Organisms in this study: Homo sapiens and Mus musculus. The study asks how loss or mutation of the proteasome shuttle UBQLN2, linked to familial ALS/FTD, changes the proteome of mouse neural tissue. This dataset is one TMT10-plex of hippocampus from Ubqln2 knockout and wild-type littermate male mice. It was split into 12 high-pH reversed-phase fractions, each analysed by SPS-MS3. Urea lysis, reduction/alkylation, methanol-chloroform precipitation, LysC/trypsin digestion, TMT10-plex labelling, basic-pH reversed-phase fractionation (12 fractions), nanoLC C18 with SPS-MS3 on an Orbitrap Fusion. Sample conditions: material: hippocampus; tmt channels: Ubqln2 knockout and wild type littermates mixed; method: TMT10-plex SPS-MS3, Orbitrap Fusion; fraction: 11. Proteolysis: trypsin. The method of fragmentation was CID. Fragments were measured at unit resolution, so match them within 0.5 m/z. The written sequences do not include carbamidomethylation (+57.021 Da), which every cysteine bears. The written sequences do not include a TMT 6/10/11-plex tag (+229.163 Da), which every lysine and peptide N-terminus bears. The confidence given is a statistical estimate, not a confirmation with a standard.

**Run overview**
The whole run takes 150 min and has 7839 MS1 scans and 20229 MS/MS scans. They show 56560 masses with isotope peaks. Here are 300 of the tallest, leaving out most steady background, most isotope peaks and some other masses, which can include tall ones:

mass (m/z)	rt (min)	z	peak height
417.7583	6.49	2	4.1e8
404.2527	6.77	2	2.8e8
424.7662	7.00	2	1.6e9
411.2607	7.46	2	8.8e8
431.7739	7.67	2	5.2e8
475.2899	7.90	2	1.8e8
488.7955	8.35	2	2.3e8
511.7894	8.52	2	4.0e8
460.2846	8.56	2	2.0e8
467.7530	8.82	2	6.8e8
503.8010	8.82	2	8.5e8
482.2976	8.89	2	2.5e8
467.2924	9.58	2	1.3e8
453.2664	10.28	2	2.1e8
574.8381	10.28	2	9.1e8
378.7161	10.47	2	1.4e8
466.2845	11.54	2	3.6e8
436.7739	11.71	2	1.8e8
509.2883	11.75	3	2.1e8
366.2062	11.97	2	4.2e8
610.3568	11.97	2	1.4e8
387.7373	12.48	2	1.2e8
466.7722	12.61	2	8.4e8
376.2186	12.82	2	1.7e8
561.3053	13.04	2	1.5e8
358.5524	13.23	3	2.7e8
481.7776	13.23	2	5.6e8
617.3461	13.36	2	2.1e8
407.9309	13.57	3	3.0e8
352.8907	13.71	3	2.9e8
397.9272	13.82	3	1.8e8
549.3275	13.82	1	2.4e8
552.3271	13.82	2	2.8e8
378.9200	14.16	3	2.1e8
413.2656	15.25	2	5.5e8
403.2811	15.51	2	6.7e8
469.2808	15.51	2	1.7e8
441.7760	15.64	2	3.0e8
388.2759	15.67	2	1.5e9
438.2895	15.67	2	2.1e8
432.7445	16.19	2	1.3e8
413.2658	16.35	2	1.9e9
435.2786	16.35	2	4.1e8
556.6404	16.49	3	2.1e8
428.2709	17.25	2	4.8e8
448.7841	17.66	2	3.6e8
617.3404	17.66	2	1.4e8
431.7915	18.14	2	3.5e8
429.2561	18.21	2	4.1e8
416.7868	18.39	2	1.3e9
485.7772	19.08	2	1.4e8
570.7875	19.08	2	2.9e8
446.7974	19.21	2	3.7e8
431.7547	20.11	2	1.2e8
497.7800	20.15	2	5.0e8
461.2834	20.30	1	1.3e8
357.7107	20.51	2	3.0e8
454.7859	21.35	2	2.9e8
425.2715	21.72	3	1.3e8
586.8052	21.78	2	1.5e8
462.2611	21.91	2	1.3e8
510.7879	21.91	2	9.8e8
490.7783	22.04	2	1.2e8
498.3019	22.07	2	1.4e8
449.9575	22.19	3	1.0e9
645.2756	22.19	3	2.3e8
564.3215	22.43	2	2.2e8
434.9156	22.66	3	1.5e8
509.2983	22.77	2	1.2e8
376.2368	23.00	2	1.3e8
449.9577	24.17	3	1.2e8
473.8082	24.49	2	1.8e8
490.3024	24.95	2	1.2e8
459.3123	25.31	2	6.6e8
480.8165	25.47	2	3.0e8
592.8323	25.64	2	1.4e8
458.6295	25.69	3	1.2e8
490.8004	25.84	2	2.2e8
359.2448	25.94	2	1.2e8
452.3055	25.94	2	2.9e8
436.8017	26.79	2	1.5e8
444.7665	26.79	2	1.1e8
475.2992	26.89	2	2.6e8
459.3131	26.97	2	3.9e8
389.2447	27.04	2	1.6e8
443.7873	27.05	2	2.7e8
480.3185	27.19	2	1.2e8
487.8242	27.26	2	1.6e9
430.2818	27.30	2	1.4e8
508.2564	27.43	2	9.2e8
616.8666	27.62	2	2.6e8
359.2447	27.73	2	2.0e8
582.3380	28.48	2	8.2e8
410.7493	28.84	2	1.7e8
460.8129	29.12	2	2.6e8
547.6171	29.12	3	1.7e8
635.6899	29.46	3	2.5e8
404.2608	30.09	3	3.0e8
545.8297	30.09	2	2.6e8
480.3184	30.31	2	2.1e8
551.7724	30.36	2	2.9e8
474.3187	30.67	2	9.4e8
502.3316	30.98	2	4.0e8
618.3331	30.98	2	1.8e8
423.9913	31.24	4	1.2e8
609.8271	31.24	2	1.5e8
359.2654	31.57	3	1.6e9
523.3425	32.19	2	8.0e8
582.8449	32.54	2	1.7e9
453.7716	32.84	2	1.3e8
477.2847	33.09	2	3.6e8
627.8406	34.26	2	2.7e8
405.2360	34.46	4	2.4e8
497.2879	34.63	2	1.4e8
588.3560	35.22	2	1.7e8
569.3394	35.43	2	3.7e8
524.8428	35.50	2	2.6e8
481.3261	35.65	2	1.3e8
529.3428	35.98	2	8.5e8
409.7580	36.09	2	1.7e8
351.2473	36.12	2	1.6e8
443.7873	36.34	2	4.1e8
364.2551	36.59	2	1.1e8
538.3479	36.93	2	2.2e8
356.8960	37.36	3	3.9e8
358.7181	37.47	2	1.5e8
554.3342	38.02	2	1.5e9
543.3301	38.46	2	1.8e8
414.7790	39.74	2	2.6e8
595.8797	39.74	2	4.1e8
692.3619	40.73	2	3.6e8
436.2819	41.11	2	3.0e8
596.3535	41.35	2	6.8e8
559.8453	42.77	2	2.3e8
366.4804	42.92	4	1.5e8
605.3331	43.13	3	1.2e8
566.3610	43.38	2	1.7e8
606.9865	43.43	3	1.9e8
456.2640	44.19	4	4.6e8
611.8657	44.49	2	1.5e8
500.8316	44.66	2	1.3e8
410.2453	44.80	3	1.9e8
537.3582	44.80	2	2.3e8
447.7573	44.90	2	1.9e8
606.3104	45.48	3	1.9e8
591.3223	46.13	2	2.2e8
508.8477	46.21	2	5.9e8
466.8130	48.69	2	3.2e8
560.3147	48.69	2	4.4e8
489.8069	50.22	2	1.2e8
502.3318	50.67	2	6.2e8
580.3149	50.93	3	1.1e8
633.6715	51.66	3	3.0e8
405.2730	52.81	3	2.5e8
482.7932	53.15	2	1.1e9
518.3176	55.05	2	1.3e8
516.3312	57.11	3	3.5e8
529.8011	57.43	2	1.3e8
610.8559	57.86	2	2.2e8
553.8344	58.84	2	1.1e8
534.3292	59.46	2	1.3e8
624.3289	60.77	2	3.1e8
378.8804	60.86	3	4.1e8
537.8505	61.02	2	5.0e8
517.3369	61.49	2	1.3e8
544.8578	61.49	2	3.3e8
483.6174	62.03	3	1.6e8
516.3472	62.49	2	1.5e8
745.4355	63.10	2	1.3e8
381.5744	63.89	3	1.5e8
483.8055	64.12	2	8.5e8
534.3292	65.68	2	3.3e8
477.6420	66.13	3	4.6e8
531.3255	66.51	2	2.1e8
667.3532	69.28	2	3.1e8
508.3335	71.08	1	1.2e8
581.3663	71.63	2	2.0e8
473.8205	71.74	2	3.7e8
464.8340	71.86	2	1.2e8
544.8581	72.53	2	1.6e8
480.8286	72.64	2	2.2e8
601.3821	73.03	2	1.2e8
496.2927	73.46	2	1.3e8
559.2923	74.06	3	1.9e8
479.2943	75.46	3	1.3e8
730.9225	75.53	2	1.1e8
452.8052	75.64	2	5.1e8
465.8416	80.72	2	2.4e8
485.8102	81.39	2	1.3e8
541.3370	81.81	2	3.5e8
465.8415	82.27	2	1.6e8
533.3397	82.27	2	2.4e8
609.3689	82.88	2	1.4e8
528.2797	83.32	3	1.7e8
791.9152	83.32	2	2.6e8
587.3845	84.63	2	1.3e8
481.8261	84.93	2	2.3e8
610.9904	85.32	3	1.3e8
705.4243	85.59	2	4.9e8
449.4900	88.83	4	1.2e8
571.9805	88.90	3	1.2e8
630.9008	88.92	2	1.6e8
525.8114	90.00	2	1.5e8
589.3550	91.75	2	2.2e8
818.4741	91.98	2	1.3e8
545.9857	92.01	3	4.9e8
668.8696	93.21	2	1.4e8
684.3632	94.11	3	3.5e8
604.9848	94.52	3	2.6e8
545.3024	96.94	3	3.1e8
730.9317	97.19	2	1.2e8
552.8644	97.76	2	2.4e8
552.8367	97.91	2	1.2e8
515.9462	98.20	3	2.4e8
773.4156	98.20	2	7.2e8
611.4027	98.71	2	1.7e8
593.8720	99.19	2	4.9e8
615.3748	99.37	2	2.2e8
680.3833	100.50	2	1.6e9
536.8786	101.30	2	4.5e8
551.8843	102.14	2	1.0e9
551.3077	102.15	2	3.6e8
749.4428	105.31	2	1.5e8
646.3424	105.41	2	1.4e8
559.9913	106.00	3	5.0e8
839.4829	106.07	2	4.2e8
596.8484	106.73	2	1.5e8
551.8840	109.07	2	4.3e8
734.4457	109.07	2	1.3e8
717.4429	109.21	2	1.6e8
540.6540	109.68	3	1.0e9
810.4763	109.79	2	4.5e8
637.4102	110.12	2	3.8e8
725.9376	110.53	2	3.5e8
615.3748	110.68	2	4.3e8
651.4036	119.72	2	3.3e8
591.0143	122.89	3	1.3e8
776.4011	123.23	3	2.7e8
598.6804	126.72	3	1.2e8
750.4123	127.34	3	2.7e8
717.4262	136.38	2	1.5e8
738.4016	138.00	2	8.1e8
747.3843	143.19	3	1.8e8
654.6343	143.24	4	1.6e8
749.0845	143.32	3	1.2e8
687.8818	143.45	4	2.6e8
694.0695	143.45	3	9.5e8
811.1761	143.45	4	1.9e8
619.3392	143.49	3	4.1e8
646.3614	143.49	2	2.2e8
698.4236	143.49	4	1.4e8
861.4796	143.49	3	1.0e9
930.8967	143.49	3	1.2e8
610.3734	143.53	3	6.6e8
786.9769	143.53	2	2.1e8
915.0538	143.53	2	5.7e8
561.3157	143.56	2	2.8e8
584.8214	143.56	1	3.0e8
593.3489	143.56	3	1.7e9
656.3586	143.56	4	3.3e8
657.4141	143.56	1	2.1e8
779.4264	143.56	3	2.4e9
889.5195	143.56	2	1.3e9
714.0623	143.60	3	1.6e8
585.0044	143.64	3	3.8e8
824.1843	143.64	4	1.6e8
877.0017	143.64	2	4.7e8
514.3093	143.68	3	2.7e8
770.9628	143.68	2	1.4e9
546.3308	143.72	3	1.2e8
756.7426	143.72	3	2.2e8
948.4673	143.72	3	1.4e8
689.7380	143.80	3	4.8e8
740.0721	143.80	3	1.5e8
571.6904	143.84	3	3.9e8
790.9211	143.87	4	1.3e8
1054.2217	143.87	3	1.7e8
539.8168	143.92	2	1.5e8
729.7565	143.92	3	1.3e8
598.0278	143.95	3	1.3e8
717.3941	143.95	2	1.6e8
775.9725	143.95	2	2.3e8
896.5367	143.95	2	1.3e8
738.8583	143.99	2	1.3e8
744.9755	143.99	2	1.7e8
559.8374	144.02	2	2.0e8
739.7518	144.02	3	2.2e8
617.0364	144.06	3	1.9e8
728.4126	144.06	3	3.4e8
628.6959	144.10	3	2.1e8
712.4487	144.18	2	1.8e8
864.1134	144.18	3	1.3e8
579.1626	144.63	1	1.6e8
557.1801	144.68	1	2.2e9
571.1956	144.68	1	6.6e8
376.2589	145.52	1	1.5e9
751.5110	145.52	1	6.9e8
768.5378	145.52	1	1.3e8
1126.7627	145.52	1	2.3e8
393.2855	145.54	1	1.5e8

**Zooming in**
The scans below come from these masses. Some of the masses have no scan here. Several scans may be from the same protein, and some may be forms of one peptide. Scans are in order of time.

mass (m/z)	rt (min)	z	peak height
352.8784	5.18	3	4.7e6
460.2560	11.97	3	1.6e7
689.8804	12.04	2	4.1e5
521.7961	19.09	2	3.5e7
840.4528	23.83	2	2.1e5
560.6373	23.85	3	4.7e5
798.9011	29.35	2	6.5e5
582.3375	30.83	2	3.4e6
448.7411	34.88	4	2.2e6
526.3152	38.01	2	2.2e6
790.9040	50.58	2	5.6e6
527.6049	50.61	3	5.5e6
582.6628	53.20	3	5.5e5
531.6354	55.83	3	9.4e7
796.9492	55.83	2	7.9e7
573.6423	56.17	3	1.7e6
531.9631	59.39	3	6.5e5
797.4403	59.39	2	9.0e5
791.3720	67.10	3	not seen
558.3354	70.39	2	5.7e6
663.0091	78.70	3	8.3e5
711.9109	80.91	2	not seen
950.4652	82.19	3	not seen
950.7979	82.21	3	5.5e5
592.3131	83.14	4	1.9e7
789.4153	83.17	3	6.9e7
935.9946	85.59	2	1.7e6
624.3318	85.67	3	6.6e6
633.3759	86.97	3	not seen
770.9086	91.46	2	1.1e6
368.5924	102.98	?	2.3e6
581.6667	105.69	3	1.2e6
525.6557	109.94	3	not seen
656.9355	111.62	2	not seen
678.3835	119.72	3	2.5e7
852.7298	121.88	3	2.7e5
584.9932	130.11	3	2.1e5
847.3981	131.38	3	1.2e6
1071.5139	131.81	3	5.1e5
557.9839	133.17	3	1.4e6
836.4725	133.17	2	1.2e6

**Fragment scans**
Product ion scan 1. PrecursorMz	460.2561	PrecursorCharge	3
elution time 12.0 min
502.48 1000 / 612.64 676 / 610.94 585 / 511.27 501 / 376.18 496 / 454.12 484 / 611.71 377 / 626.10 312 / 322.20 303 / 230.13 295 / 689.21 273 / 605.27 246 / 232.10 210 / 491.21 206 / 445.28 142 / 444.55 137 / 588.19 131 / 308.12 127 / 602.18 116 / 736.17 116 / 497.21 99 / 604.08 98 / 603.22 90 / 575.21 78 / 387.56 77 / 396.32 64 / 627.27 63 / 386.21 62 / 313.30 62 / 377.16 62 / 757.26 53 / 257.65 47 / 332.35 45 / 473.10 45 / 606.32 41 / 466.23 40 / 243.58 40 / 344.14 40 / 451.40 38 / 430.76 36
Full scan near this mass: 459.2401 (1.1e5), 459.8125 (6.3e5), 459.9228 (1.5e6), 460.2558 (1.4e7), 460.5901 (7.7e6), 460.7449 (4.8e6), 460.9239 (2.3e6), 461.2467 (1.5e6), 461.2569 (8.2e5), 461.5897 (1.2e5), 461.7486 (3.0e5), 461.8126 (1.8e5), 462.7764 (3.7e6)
Peptide: RQEMNDK
Conf.: 0.99
Protein: Spectrin beta chain, erythrocytic (Sptb, P15508)
Peak labels: 257.65 b2^2, 322.20 b3^2, 376.18 y1, 377.16 y1 isotope, 386.21 b1, 387.56 b4^2, 444.55 b5^2, 454.12 precursor-H2O^3, 491.21 y2, 497.21 y6^2 or b2-NH3, 502.48 b6^2, 588.19 y3-NH3, 605.27 y3, 606.32 y3 isotope, 736.17 y4

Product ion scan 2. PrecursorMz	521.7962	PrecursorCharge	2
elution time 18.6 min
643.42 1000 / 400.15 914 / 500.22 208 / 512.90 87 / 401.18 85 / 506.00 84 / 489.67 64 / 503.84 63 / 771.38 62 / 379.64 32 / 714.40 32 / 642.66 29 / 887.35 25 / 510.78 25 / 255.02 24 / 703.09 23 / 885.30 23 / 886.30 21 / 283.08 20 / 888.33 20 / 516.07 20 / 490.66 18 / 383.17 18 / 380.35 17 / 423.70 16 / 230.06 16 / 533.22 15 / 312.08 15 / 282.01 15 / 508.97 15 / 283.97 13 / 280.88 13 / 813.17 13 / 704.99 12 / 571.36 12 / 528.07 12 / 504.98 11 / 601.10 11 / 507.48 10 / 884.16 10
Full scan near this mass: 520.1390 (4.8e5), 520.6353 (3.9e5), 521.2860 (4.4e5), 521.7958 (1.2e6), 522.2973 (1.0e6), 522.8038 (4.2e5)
Peptide: GLQDAGPR
Conf.: 0.90
Protein: Neuronal pentraxin receptor (Nptxr, Q99J85)
Peak labels: 255.02 y2-NH3, 400.15 y4, 401.18 y4 isotope, 500.22 a3, 512.90 precursor-H2O^2, 643.42 y6 or b4, 714.40 b5, 771.38 b6

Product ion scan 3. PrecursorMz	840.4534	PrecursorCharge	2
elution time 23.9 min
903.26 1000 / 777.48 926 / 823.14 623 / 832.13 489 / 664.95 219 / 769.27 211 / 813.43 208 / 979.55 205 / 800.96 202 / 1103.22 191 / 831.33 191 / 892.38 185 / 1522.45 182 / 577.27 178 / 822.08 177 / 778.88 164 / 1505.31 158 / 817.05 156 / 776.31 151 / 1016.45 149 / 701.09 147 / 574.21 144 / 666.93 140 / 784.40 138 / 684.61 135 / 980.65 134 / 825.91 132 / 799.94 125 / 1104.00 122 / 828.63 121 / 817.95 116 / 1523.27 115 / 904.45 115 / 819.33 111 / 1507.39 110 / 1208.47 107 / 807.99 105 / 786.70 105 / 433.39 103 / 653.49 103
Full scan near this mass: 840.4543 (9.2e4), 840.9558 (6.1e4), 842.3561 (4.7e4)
Peptide: QNTQSDISGSGK
Conf.: 0.99
Protein: Signal-induced proliferation-associated 1-like protein 1 (Sipa1l1, Q8C0T5)
Peak labels: 433.39 y2, 577.27 y4, 701.09 b4, 777.48 y6, 831.33 precursor-H2O^2, 892.38 y7, 903.26 b6, 904.45 b6 isotope, 979.55 y8, 980.65 y8 isotope, 1016.45 b7, 1103.22 b8, 1208.47 y10

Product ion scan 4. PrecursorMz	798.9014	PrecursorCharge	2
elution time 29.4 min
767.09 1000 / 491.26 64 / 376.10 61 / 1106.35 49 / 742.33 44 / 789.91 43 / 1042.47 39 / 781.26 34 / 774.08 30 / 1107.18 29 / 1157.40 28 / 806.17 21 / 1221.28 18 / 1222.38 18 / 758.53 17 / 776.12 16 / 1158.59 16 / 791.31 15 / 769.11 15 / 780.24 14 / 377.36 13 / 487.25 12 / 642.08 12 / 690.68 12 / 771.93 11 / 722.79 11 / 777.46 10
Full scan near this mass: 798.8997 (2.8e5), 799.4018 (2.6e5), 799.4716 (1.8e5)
Peptide: GSLGM[Oxidation]DQGDDK
Conf.: 0.90
Protein: Signal-induced proliferation-associated 1-like protein 1 (Sipa1l1, Q8C0T5)
Peak labels: 376.10 y1, 491.26 y2, 774.08 y5-NH3, 789.91 precursor-H2O^2, 806.17 b6, 1106.35 b9, 1107.18 b9 isotope

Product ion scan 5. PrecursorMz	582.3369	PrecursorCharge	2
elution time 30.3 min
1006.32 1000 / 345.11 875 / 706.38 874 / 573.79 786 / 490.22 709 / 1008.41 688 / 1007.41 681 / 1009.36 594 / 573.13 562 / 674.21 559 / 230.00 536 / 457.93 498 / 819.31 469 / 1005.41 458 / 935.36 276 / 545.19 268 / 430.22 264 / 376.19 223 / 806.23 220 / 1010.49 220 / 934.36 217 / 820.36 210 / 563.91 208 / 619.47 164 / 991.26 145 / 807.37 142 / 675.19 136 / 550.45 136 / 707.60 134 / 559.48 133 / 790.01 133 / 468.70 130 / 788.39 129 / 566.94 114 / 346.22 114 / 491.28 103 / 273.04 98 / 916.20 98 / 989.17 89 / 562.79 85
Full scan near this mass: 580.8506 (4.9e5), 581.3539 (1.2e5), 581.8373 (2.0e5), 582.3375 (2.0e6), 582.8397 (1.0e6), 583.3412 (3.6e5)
Peptide: DLSDAGK
Conf.: 0.90
Protein: IQ motif and SEC7 domain-containing protein 2 (Iqsec2, Q5DU25)
Peak labels: 345.11 b1, 376.19 y1, 430.22 a2, 545.19 b3, 573.13 precursor-H2O^2, 619.47 y4, 706.38 y5, 788.39 b6, 819.31 y6, 820.36 y6 isotope

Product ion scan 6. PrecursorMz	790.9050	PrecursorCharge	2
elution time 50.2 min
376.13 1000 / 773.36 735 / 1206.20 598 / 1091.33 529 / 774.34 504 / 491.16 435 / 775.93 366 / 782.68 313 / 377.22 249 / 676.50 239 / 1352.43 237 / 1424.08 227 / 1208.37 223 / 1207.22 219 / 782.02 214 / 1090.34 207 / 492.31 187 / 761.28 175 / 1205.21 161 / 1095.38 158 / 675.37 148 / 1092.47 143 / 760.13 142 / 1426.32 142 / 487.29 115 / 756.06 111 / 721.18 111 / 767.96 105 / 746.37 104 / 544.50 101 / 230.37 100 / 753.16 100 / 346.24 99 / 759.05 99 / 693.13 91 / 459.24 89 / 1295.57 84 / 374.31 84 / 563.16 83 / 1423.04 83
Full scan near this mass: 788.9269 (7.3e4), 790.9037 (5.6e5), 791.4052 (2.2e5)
Compared with scan 4, the neutral mass is about 15.99 Da lighter. The peaks in common include that scan's y1 and y2. Moved by the same mass: that scan's b9 to 1090.34.
Peptide: GSLGMDQGDDK
Conf.: 0.98
Protein: Signal-induced proliferation-associated 1-like protein 1 (Sipa1l1, Q8C0T5)
Peak labels: 346.24 a2, 374.31 b2, 376.13 y1, 377.22 y1 isotope, 459.24 a3, 487.29 b3, 491.16 y2, 492.31 y2 isotope, 675.37 b5, 782.02 precursor-H2O^2, 782.68 precursor-NH3^2, 1090.34 b9, 1205.21 b10

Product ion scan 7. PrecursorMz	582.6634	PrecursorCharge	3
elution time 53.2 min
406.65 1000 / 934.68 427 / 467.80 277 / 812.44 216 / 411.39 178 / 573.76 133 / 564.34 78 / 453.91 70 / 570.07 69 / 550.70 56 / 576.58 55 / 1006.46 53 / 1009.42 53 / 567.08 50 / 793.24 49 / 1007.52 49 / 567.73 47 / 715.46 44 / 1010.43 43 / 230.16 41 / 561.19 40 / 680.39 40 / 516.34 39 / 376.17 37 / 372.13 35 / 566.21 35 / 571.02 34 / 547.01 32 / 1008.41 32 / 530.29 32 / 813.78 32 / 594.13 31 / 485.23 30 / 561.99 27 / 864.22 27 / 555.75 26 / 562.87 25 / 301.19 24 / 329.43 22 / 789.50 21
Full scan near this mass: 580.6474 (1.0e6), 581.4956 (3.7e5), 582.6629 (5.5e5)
Peptide: YHQYIPPNQK
Conf.: 0.99
Protein: Myocardin-related transcription factor B (Mrtfb, P59759)
Peak labels: 376.17 y1, 406.65 y5^2, 411.39 b4^2, 467.80 b5^2, 516.34 b6^2, 530.29 b2, 715.46 y4, 812.44 y5, 934.68 b5

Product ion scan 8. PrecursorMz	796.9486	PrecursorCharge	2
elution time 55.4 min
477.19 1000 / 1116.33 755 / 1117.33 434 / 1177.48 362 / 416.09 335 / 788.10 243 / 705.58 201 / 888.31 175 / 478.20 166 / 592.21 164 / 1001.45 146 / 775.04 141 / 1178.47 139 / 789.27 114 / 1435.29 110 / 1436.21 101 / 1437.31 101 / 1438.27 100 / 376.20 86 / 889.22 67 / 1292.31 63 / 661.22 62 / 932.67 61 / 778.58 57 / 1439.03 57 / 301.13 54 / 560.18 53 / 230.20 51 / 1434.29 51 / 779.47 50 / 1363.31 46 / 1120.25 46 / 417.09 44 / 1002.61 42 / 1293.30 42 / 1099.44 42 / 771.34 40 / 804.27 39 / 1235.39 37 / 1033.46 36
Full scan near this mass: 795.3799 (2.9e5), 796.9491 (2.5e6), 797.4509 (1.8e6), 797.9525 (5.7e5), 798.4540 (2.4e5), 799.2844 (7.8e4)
Peptide: ADGSTQVIDTK
Conf.: 0.99
Protein: Dihydrolipoyl dehydrogenase, mitochondrial (Dld, O08749)
Peak labels: 301.13 b1, 376.20 y1, 416.09 b2, 417.09 b2 isotope, 477.19 y2, 478.20 y2 isotope, 560.18 b4, 592.21 y3, 661.22 b5, 771.34 b6-H2O, 788.10 precursor-H2O^2, 789.27 b6, 804.27 y5, 888.31 b7, 889.22 b7 isotope, 1001.45 b8, 1002.61 b8 isotope, 1033.46 y7, 1099.44 b9-NH3, 1116.33 b9, 1117.33 b9 isotope, 1177.48 y9, 1178.47 y9 isotope

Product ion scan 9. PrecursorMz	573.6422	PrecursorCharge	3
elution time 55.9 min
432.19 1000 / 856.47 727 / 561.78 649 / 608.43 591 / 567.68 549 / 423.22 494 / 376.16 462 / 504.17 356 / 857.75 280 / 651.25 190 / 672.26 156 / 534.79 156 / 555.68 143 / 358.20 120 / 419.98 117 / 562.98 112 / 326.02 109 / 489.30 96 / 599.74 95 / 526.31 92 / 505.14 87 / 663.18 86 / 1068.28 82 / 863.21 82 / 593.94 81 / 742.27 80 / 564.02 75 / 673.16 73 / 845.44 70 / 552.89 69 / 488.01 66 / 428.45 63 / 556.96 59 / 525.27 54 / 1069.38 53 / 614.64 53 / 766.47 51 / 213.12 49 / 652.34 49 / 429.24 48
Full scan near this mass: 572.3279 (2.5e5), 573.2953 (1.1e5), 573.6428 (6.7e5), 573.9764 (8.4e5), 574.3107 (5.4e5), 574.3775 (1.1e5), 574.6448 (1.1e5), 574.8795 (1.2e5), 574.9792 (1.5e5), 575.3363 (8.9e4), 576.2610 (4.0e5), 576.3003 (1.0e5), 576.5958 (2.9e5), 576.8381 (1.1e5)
Peptide: QPEGTNPDFQK
Conf.: 0.99
Protein: G protein-regulated inducer of neurite outgrowth 3 (Gprin3, Q8BWS5)
Peak labels: 326.02 y3^2, 358.20 b1 or y1-H2O, 376.16 y1, 419.98 b6-H2O^2 or b6-NH3^2, 423.22 y5-H2O^2, 428.45 b6^2, 432.19 y5^2, 489.30 y6^2, 504.17 y2, 505.14 y2 isotope, 534.79 b8^2, 567.68 precursor-H2O^3, 608.43 b9^2, 651.25 y3, 652.34 y3 isotope, 663.18 b10-H2O^2, 672.26 b10^2 or y10-H2O^2, 742.27 b5, 766.47 y4, 845.44 y5-H2O, 856.47 b6, 863.21 y5, 1068.28 b8, 1069.38 b8 isotope

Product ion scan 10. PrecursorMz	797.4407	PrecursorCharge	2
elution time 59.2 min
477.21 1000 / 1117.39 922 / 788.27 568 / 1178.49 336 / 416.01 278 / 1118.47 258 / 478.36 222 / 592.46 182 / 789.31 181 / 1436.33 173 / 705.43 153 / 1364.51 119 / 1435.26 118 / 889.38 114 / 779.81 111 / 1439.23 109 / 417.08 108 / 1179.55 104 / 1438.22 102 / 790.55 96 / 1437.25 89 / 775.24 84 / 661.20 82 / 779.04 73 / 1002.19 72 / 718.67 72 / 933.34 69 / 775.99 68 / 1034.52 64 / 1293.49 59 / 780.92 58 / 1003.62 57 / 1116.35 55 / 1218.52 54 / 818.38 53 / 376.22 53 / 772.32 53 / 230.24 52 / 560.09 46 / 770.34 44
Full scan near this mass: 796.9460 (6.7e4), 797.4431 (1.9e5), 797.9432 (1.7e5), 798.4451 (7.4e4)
Relative to scan 8, this peptide measures about 0.98 Da heavier. Recurring here: that scan's b2, b4, b5, y1, y2 and y3.
Peptide: ADGSTQ[Deamidated]VIDTK
Conf.: 0.95
Protein: Dihydrolipoyl dehydrogenase, mitochondrial (Dld, O08749)
Peak labels: 376.22 y1, 416.01 b2, 417.08 b2 isotope, 477.21 y2, 478.36 y2 isotope, 560.09 b4, 592.46 y3, 661.20 b5, 705.43 y4, 772.32 b6-H2O, 788.27 precursor-H2O^2, 889.38 b7, 933.34 y6, 1002.19 b8, 1034.52 y7, 1117.39 b9, 1118.47 b9 isotope, 1178.49 y9, 1179.55 y9 isotope, 1218.52 b10, 1293.49 y10

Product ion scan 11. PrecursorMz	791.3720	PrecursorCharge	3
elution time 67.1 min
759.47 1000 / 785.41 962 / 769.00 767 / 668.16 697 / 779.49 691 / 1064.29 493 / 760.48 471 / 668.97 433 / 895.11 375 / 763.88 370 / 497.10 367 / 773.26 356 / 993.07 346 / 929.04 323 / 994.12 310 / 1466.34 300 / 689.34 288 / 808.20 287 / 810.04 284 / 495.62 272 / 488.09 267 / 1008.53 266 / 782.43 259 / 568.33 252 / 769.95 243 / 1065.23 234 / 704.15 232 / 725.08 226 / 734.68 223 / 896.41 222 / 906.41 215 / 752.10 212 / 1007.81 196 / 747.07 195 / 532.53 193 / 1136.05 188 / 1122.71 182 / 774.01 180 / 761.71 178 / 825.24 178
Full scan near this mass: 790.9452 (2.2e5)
Peptide: ENSTFSINDAASHTSTMSSR
Conf.: 0.99
Protein: Signal-induced proliferation-associated 1-like protein 1 (Sipa1l1, Q8C0T5)
Peak labels: 497.10 y9^2, 532.53 y10^2, 568.33 y11^2, 668.16 y6, 752.10 y7-NH3, 769.00 y7, 769.95 y7 isotope, 782.43 y15^2, 785.41 precursor-H2O^3, 808.20 b5, 895.11 b6, 896.41 b15^2, 993.07 y9, 1007.81 y19^2, 1064.29 y10, 1065.23 y10 isotope, 1466.34 b12

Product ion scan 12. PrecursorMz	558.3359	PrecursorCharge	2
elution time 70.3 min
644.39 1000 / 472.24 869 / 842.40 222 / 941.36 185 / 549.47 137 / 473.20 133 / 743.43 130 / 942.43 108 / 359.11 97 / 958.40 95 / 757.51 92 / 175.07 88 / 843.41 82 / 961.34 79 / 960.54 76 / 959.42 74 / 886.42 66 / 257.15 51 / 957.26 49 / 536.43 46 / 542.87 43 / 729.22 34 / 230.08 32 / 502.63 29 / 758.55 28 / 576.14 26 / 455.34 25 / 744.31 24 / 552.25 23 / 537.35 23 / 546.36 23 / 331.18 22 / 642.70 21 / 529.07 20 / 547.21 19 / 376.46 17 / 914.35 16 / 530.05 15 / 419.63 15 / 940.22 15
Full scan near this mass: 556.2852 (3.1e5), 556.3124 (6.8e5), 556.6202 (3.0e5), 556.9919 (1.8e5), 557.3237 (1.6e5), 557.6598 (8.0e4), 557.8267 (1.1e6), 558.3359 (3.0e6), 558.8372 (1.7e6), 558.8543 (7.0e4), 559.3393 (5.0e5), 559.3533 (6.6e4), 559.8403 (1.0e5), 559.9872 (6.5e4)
Peptide: ELGDVVVR
Conf.: 0.99
Protein: Roundabout homolog 2 (Robo2, Q7TPD3)
Peak labels: 175.07 y1, 257.15 y2-NH3, 331.18 a1, 359.11 b1, 472.24 y4 or b2, 529.07 b3, 549.47 precursor-H2O^2, 644.39 y6, 743.43 b5, 744.31 b5 isotope, 757.51 y7, 758.55 y7 isotope, 842.40 b6, 843.41 b6 isotope, 941.36 b7, 942.43 b7 isotope

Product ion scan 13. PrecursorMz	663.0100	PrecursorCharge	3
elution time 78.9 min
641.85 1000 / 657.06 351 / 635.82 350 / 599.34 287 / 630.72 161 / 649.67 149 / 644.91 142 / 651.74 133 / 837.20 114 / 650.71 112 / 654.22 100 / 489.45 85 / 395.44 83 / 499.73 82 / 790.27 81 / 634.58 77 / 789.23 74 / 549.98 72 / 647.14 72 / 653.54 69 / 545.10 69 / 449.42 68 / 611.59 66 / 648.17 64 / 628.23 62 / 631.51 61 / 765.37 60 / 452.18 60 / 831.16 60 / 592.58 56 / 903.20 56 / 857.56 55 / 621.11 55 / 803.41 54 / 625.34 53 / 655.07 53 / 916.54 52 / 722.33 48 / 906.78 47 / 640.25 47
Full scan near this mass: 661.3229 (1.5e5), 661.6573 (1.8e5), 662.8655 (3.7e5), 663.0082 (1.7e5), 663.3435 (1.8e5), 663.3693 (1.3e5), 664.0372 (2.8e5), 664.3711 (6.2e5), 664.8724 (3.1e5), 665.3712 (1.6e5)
Peptide: LSDEEGTNM[Oxidation]HLQLVR
Conf.: 0.90
Protein: N-terminal EF-hand calcium-binding protein 2 (Necab2, Q91ZP9)
Peak labels: 657.06 precursor-H2O^3, 765.37 y6, 803.41 b5, 857.56 b13^2

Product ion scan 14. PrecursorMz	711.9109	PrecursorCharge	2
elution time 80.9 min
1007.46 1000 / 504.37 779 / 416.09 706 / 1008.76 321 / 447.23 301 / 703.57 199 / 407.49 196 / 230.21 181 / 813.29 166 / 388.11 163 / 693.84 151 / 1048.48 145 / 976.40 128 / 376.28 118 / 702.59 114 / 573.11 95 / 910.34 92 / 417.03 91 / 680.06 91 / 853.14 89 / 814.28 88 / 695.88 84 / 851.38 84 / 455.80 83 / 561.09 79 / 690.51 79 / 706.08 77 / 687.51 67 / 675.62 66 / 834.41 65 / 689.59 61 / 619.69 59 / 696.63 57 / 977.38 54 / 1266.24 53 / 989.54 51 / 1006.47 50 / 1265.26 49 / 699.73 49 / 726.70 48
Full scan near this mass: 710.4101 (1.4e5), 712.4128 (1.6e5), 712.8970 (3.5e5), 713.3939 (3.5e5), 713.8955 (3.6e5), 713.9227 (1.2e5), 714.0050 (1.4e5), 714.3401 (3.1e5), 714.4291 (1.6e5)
Peptide: WPPPPGDAK
Conf.: 0.99
Protein: Receptor-type tyrosine-protein phosphatase N2 (Ptprn2, P80560)
Peak labels: 376.28 y1, 388.11 a1, 407.49 y6^2, 416.09 b1, 417.03 b1 isotope, 447.23 y2, 455.80 y7^2, 504.37 y8^2, 702.59 precursor-H2O^2, 813.29 y6, 814.28 y6 isotope, 910.34 y7, 976.40 b7, 977.38 b7 isotope, 989.54 y8-H2O, 1007.46 y8

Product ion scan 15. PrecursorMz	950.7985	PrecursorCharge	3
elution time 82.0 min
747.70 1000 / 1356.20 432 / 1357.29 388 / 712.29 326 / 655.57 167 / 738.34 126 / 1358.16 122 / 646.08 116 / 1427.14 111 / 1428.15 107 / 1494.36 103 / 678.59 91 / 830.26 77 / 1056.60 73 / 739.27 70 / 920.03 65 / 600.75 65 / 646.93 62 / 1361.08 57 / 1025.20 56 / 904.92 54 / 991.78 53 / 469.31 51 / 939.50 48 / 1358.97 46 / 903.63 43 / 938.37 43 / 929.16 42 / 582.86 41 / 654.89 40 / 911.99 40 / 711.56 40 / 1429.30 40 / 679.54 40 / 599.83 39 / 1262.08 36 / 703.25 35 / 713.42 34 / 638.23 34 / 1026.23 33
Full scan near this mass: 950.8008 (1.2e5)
Peptide: EELHPTASSQLAPSFSSSSSSSSGPR with an M+1 precursor
Conf.: 0.60
Protein: Signal-induced proliferation-associated 1-like protein 1 (Sipa1l1, Q8C0T5), if the peptide is right
Peak labels: 646.08 b10-H2O^2, 655.57 b10^2, 678.59 y14^2, 712.29 b11^2, 738.34 b4 or b12-H2O^2, 747.70 b12^2, 830.26 b14-H2O^2, 1025.20 y11, 1026.23 y11 isotope, 1356.20 y14, 1357.29 y14 isotope, 1427.14 y15, 1428.15 y15 isotope

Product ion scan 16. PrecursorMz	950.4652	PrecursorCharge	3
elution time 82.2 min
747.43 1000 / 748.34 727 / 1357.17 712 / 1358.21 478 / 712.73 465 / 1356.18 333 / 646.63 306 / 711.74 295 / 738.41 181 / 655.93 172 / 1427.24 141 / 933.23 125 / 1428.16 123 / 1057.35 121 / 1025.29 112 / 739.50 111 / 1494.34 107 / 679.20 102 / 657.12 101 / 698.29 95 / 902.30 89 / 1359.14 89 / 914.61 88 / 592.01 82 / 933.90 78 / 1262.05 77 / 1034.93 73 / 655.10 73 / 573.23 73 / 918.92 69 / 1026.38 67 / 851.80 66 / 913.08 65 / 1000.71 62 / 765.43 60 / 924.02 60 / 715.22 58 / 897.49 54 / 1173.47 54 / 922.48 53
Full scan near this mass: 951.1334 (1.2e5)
Peptide: EELHPTASSQLAPSFSSSSSSSSGPR
Conf.: 0.60
Protein: Signal-induced proliferation-associated 1-like protein 1 (Sipa1l1, Q8C0T5), if the peptide is right
Peak labels: 655.10 b10^2, 679.20 y14^2, 711.74 b11^2, 738.41 b4 or b12-H2O^2, 747.43 b12^2, 1025.29 y11, 1026.38 y11 isotope, 1356.18 y14, 1427.24 y15, 1428.16 y15 isotope

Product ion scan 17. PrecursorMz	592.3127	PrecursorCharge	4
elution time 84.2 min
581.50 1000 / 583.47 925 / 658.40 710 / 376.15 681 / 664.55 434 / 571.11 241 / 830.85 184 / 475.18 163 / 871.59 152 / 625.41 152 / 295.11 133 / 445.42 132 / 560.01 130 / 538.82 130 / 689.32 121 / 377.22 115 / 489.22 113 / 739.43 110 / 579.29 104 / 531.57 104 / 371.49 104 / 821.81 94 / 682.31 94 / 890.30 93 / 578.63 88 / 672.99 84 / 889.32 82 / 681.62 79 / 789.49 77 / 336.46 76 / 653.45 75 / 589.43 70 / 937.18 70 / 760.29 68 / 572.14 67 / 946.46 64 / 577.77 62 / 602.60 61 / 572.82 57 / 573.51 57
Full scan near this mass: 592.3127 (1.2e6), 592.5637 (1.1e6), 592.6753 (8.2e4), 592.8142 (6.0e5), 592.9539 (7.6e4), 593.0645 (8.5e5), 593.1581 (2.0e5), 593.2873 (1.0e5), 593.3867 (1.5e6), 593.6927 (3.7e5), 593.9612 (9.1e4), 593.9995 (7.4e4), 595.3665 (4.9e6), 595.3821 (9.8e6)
Peptide: CVVTAEDGTQSEATVNVK
Conf.: 0.99
Protein: Neural cell adhesion molecule 1 (Ncam1, P13595)
Peak labels: 376.15 y1, 377.22 y1 isotope, 475.18 y2, 489.22 b2, 538.82 y8^2, 572.82 b9-H2O^2, 581.50 b9^2, 589.43 y3, 602.60 y9^2, 653.45 y10^2, 672.99 y11-H2O^2, 682.31 y11^2, 689.32 b4 or b11^2, 739.43 y12^2, 760.29 b5, 889.32 b6 or b15^2, 890.30 y15^2, 946.46 b16^2

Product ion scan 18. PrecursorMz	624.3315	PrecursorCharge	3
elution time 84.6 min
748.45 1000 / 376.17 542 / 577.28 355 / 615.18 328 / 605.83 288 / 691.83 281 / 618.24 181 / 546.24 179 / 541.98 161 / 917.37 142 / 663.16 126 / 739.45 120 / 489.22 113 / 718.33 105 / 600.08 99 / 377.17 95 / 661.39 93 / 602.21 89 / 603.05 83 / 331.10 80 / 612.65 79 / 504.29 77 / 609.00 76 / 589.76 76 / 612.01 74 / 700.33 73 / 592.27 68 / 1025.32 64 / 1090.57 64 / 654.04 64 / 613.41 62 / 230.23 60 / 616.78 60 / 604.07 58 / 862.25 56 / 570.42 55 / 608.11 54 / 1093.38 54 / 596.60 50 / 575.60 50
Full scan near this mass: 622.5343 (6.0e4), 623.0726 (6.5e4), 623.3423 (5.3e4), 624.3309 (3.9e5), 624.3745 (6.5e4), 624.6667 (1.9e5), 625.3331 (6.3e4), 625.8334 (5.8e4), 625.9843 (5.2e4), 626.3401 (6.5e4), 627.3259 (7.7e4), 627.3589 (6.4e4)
Peptide: SSLEDTYGAGDGLK
Conf.: 0.99
Protein: IQ motif and SEC7 domain-containing protein 2 (Iqsec2, Q5DU25)
Peak labels: 331.10 y4^2, 376.17 y1, 377.17 y1 isotope, 489.22 y2 or a3, 504.29 b7-H2O^2, 541.98 b8^2, 546.24 y3, 577.28 b9^2, 605.83 b10^2, 661.39 y4, 663.16 b11^2, 691.83 b12^2, 700.33 y5-H2O, 718.33 y5, 739.45 b13-H2O^2, 748.45 b13^2, 862.25 b6, 1025.32 b7

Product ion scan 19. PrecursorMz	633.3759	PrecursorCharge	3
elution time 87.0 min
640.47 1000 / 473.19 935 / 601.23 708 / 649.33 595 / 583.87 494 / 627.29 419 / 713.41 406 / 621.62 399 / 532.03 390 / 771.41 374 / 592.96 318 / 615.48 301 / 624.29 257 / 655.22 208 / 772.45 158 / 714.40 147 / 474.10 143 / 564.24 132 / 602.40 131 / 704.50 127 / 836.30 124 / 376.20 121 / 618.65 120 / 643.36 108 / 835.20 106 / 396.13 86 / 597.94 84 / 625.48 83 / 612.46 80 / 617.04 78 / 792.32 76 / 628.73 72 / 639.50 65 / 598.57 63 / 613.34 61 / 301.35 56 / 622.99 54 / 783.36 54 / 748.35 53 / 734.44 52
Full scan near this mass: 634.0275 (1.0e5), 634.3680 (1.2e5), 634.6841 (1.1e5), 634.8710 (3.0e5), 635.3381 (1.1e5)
Peptide: SLGGVQPSQTIQPK
Conf.: 0.99
Protein: Cyclin-dependent kinase 13 (Cdk13, Q69ZA1)
Peak labels: 301.35 y3^2, 376.20 y1, 473.19 y2, 474.10 y2 isotope, 564.24 y8^2, 583.87 b10-H2O^2, 592.96 b10^2, 601.23 y3, 602.40 y3 isotope, 627.29 precursor-H2O^3, 640.47 b11-H2O^2, 643.36 b5, 649.33 b11^2, 704.50 b12-H2O^2, 713.41 b12^2, 714.40 y4, 771.41 b6, 772.45 b6 isotope

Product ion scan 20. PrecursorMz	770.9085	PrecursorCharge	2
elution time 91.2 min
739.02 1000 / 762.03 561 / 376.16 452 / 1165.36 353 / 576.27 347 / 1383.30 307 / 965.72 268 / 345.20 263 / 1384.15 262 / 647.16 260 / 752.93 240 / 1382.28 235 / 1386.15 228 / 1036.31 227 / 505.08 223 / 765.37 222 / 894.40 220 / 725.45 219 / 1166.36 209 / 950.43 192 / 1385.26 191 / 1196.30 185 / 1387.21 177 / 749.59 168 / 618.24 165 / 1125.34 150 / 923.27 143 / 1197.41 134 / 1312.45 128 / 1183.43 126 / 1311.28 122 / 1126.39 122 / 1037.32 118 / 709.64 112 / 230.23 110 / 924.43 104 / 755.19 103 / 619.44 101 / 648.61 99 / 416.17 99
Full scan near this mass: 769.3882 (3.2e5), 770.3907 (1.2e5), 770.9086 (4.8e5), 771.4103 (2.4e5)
Peptide: DACAEFLEK
Conf.: 0.99
Protein: Ectoderm-neural cortex protein 1 (Enc1, O35709)
Peak labels: 345.20 b1, 376.16 y1, 416.17 b2, 505.08 y2, 576.27 b3, 618.24 y3, 647.16 b4, 762.03 precursor-H2O^2, 765.37 y4, 894.40 y5, 923.27 b6, 924.43 b6 isotope, 1036.31 b7, 1037.32 b7 isotope, 1125.34 y7, 1126.39 y7 isotope, 1165.36 b8, 1166.36 b8 isotope, 1196.30 y8, 1197.41 y8 isotope

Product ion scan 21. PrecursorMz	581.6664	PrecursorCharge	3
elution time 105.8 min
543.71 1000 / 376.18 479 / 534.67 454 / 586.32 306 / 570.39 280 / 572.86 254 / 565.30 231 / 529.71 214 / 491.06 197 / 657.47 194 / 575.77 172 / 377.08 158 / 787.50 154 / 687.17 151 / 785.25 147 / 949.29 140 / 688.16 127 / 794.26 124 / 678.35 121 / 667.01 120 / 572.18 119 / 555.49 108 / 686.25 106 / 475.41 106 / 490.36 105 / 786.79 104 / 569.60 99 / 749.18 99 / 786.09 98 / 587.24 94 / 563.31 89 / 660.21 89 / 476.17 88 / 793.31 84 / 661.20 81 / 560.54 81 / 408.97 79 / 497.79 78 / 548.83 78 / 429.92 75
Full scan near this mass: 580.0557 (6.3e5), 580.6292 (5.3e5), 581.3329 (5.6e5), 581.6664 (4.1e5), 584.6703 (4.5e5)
Peptide: SMSVDLSHAPLK
Conf.: 0.95
Protein: Bridge-like lipid transfer protein family member 3B (Bltp3b, A2RSJ4)
Peak labels: 376.18 y1, 377.08 y1 isotope, 475.41 b7^2, 497.79 y7^2, 534.67 b8-H2O^2, 543.71 b8^2, 555.49 y8^2, 570.39 b9-H2O^2, 575.77 precursor-H2O^3, 586.32 y3, 587.24 y3 isotope, 657.47 y4, 749.18 b5, 794.26 y5, 949.29 b7

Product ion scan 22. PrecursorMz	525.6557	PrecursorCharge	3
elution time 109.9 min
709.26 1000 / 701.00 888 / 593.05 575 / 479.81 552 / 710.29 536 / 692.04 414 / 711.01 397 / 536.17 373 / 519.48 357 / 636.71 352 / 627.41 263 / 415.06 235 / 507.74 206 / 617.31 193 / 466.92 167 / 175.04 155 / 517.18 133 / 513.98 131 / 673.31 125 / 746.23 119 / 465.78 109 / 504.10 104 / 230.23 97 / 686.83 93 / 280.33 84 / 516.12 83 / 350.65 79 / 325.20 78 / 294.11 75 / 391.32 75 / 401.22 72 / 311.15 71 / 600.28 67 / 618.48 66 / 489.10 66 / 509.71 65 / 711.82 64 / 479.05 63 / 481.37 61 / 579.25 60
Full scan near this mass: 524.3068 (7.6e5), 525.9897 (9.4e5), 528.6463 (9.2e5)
Peptide: KLEELLSER
Conf.: 0.99
Protein: Protein PTHB1 (Bbs9, Q811G0)
Peak labels: 175.04 y1, 294.11 b1^2, 350.65 b2^2, 391.32 y3, 479.81 b4^2, 504.10 y4, 536.17 b5^2, 593.05 b6^2, 600.28 y5-NH3, 617.31 y5, 618.48 y5 isotope, 627.41 b7-H2O^2, 636.71 b7^2, 692.04 b8-H2O^2, 701.00 b8^2, 746.23 y6

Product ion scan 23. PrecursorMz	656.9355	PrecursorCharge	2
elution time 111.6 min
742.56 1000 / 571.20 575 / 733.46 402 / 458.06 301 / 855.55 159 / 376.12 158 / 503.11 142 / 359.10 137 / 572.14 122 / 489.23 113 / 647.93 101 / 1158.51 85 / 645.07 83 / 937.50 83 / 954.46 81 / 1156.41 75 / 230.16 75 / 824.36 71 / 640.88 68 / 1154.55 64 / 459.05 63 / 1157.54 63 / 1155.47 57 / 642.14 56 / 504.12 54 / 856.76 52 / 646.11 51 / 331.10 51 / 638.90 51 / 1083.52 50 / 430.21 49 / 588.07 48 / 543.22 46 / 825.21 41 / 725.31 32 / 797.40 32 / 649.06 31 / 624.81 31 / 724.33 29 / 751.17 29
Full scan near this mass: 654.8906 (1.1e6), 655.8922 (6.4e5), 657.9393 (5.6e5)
Peptide: EVLPGVIK
Conf.: 0.99
Protein: Polypeptide N-acetylgalactosaminyltransferase 16 (Galnt16, Q9JJ61)
Peak labels: 331.10 a1, 359.10 b1, 376.12 y1, 430.21 a2, 458.06 b2, 459.05 b2 isotope, 489.23 y2, 543.22 a3, 571.20 b3, 572.14 b3 isotope, 647.93 precursor-H2O^2, 724.33 y5-H2O, 742.56 y5, 824.36 b6, 825.21 b6 isotope, 855.55 y6, 937.50 b7, 954.46 y7

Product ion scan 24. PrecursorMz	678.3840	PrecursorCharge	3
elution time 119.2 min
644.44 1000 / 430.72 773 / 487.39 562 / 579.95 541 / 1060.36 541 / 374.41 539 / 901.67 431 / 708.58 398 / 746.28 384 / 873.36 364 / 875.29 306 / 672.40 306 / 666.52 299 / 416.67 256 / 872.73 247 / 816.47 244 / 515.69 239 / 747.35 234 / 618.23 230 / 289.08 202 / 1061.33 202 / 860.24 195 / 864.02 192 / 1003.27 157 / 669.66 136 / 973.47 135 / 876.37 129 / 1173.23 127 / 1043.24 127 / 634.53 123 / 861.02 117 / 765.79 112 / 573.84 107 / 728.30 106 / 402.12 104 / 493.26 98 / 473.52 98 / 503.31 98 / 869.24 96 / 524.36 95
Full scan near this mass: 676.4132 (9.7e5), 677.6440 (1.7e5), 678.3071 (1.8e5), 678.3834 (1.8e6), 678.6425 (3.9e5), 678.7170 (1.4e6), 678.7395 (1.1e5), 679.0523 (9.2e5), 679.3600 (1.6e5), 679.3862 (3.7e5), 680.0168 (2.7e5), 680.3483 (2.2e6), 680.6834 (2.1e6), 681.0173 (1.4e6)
Peptide: PHGILILGQEQDTLGGR
Conf.: 0.99
Protein: Neuronal pentraxin receptor (Nptxr, Q99J85)
Peak labels: 289.08 y3, 374.41 b5^2, 402.12 y4, 430.72 b6^2, 487.39 b7^2, 493.26 a3 or y9-H2O^2, 503.31 y5, 515.69 b8^2, 579.95 b9^2, 618.23 y6, 644.44 b10^2, 672.40 precursor-H2O^3, 708.58 b11^2, 728.30 y7-H2O, 746.28 y7, 765.79 b12^2, 816.47 b13^2, 864.02 b14-H2O^2, 873.36 b14^2, 875.29 y8, 876.37 y8 isotope, 901.67 b15^2, 973.47 b7, 1003.27 y9, 1060.36 y10, 1061.33 y10 isotope

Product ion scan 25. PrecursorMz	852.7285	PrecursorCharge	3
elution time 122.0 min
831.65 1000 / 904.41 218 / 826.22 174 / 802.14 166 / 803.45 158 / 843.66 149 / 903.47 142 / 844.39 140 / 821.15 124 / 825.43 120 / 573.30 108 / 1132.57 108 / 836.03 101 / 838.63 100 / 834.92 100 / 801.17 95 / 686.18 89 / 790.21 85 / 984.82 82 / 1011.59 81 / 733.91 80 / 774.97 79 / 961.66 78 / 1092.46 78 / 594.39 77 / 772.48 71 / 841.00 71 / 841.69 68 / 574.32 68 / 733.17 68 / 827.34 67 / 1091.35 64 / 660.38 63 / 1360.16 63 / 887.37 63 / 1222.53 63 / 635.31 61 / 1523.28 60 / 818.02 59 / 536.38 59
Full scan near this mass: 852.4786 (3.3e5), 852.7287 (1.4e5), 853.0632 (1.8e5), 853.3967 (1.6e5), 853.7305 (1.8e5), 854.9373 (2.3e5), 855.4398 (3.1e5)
Peptide: EMVASSQEMGQDFDHVTM[Oxidation]LR
Conf.: 0.90
Protein: Spectrin beta chain, erythrocytic (Sptb, P15508)
Peak labels: 536.38 y4, 635.31 y5, 660.38 b4, 772.48 y6, 826.22 b13-H2O^2, 887.37 y7, 961.66 b15^2, 984.82 y17^2, 1132.57 y9-NH3, 1222.53 b9

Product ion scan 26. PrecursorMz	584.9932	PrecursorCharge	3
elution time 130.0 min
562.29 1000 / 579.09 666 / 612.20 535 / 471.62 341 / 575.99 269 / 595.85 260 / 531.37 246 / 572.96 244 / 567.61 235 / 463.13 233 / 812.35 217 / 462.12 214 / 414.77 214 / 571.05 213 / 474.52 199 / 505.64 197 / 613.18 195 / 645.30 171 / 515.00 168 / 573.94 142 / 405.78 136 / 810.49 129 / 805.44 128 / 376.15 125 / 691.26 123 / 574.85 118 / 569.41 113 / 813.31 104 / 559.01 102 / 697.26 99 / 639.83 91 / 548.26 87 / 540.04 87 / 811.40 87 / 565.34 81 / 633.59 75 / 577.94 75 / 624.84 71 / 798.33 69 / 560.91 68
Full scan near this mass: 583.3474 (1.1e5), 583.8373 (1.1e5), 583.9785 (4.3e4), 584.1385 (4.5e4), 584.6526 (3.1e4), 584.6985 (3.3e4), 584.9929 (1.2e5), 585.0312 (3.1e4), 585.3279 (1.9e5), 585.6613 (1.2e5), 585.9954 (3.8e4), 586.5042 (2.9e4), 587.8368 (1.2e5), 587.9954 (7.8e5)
Peptide: HDMNTLSLPLNIR
Conf.: 0.90
Protein: Transmembrane and coiled-coil domain protein 3 (Tmcc3, Q8R310)
Peak labels: 414.77 b5^2, 463.13 y8^2, 471.62 b6^2, 515.00 y4 or b7^2, 571.05 y10^2 or b8^2, 579.09 precursor-H2O^3, 612.20 y5, 812.35 y7, 813.31 y7 isotope

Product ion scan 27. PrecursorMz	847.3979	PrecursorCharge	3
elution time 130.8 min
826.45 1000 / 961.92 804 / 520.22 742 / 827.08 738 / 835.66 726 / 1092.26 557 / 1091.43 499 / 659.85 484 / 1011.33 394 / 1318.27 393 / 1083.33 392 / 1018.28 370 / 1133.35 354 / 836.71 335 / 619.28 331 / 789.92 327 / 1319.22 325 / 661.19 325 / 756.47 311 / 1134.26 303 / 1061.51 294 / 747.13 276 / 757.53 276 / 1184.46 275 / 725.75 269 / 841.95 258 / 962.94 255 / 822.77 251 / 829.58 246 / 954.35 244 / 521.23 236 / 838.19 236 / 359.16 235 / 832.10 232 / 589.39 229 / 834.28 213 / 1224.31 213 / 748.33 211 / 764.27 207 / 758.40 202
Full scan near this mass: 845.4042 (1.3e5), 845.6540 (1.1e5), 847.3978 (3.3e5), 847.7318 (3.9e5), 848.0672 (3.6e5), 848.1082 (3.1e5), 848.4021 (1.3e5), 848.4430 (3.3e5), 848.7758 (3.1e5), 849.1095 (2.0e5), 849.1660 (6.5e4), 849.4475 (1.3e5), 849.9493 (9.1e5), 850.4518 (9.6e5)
Against scan 25, the neutral mass is about 15.99 Da lighter. Moved by the same mass: that scan's y4 to 520.22, y5 to 619.28, y6 to 756.47.
Peptide: EMVASSQEMGQDFDHVTMLR
Conf.: 0.99
Protein: Spectrin beta chain, erythrocytic (Sptb, P15508)
Peak labels: 359.16 b1, 520.22 y4, 521.23 y4 isotope, 589.39 b3, 619.28 y5, 659.85 y11^2, 725.75 y12^2, 747.13 b5, 756.47 y6, 789.92 y13^2, 826.45 b13-H2O^2, 834.28 b6, 835.66 b13^2, 1011.33 b16^2, 1018.28 y8, 1061.51 b17^2, 1091.43 b8 or y19^2, 1133.35 y9, 1134.26 y9 isotope, 1318.27 y11, 1319.22 y11 isotope

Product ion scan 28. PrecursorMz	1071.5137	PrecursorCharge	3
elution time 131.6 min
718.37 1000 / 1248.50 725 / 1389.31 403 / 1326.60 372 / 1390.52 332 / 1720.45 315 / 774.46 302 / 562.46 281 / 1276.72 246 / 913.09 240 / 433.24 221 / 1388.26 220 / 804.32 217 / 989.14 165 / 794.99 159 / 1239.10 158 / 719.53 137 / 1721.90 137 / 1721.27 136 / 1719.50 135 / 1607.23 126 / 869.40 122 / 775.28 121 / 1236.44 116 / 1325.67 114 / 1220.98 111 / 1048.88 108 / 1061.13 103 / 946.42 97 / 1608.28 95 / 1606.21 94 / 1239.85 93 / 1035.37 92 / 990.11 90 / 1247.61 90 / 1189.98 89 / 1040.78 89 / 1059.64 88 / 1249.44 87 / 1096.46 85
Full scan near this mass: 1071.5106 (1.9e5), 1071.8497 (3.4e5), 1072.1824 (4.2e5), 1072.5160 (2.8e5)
Peptide: LTCAVGDGGNDVSMIQESDCGVGVEGK
Conf.: 0.90
Protein: Probable phospholipid-transporting ATPase IIA (Atp9a, O70228)
Peak labels: 433.24 y2, 562.46 y3, 718.37 y5, 719.53 y5 isotope, 774.46 b5, 775.28 b5 isotope, 794.99 b14-H2O^2 or y13-H2O^2, 804.32 y13^2 or b14^2, 869.40 y14^2, 913.09 y15^2, 946.42 b7, 989.14 b17^2, 1096.46 y19-H2O^2, 1236.44 y10, 1239.10 b22-H2O^2, 1248.50 b22^2, 1276.72 b23^2, 1326.60 b24^2

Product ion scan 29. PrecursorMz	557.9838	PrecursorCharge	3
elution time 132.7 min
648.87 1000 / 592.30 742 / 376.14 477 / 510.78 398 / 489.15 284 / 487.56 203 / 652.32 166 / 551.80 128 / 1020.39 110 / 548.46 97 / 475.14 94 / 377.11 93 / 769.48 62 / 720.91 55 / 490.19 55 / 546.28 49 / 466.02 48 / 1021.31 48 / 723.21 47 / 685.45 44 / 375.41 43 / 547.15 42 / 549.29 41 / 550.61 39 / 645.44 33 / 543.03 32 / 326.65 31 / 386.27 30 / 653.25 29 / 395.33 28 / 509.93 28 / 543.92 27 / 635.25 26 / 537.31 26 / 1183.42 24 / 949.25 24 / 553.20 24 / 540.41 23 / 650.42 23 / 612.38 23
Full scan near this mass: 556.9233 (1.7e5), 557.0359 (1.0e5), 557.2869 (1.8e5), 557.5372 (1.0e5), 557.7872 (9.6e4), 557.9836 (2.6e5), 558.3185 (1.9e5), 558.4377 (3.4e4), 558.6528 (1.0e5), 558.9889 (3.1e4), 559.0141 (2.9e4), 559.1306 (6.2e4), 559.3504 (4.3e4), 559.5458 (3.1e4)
Peptide: FLGDASEAYLK
Conf.: 0.99
Protein: Zinc finger FYVE domain-containing protein 1 (Zfyve1, Q810J8)
Peak labels: 326.65 y3^2, 376.14 y1, 475.14 b7^2, 489.15 y2, 510.78 b8^2, 551.80 precursor-H2O^3, 592.30 b9^2, 635.25 y3-NH3, 648.87 b10^2, 652.32 y3, 653.25 y3 isotope, 723.21 y4, 949.25 b7, 1020.39 b8, 1021.31 b8 isotope, 1183.42 b9

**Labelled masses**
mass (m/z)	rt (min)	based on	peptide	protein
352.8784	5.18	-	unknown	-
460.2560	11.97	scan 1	RQEMNDK	Sptb
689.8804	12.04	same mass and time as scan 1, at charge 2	RQEMNDK	Sptb
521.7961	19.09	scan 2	GLQDAGPR	Nptxr
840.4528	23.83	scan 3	QNTQSDISGSGK	Sipa1l1
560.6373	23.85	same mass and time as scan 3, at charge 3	QNTQSDISGSGK	Sipa1l1
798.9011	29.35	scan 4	GSLGM[Oxidation]DQGDDK	Sipa1l1
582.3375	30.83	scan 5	DLSDAGK	Iqsec2
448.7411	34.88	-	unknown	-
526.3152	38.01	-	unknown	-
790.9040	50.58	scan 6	GSLGMDQGDDK	Sipa1l1
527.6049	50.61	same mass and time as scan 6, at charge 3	GSLGMDQGDDK	Sipa1l1
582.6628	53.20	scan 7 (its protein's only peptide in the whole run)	YHQYIPPNQK	Mrtfb (rests on one peptide)
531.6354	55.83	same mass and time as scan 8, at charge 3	ADGSTQVIDTK	Dld
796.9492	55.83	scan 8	ADGSTQVIDTK	Dld
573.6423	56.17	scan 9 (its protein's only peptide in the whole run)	QPEGTNPDFQK	Gprin3 (rests on one peptide)
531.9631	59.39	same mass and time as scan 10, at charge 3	ADGSTQ[Deamidated]VIDTK	Dld
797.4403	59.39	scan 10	ADGSTQ[Deamidated]VIDTK	Dld
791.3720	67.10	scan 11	ENSTFSINDAASHTSTMSSR	Sipa1l1
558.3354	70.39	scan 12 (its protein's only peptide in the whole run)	ELGDVVVR	Robo2 (rests on one peptide)
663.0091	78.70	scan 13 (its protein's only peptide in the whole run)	LSDEEGTNM[Oxidation]HLQLVR	Necab2 (rests on one peptide)
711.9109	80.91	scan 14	WPPPPGDAK	Ptprn2
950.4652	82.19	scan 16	EELHPTASSQLAPSFSSSSSSSSGPR (uncertain)	Sipa1l1, if the peptide is right
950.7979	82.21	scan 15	EELHPTASSQLAPSFSSSSSSSSGPR with an M+1 precursor (uncertain)	Sipa1l1, if the peptide is right
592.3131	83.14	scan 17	CVVTAEDGTQSEATVNVK	Ncam1
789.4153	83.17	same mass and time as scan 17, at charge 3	CVVTAEDGTQSEATVNVK	Ncam1
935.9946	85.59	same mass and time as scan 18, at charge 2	SSLEDTYGAGDGLK	Iqsec2
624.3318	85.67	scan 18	SSLEDTYGAGDGLK	Iqsec2
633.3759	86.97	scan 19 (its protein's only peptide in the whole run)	SLGGVQPSQTIQPK	Cdk13 (rests on one peptide)
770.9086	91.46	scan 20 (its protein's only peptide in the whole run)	DACAEFLEK	Enc1 (rests on one peptide)
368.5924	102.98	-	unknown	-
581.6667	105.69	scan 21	SMSVDLSHAPLK	Bltp3b
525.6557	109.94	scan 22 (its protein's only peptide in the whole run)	KLEELLSER	Bbs9 (rests on one peptide)
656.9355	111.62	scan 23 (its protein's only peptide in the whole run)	EVLPGVIK	Galnt16 (rests on one peptide)
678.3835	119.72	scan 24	PHGILILGQEQDTLGGR	Nptxr
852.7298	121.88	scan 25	EMVASSQEMGQDFDHVTM[Oxidation]LR	Sptb
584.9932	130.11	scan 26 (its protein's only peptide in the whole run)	HDMNTLSLPLNIR	Tmcc3 (rests on one peptide)
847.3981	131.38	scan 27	EMVASSQEMGQDFDHVTMLR	Sptb
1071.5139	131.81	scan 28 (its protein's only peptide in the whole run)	LTCAVGDGGNDVSMIQESDCGVGVEGK	Atp9a (rests on one peptide)
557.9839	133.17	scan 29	FLGDASEAYLK	Zfyve1
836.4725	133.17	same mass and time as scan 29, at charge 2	FLGDASEAYLK	Zfyve1

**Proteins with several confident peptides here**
- Scans 1, 25 and 27: 2 peptides of Spectrin beta chain, erythrocytic (Sptb, P15508). These scans cover residues 1702-1721 and 1982-1988 of its 2128 residues.
- Scans 2 and 24: 2 peptides of Neuronal pentraxin receptor (Nptxr, Q99J85). These scans cover residues 163-170 and 409-425 of its 493 residues.
- Scans 3, 4, 6 and 11: 3 peptides of Signal-induced proliferation-associated 1-like protein 1 (Sipa1l1, Q8C0T5). These scans cover residues 396-406, 1188-1199 and 1389-1408 of its 1782 residues. Scans 15 and 16 may belong here too.
- Scans 5 and 18: 2 peptides of IQ motif and SEC7 domain-containing protein 2 (Iqsec2, Q5DU25). These scans cover residues 1113-1126 and 1136-1142 of its 1478 residues.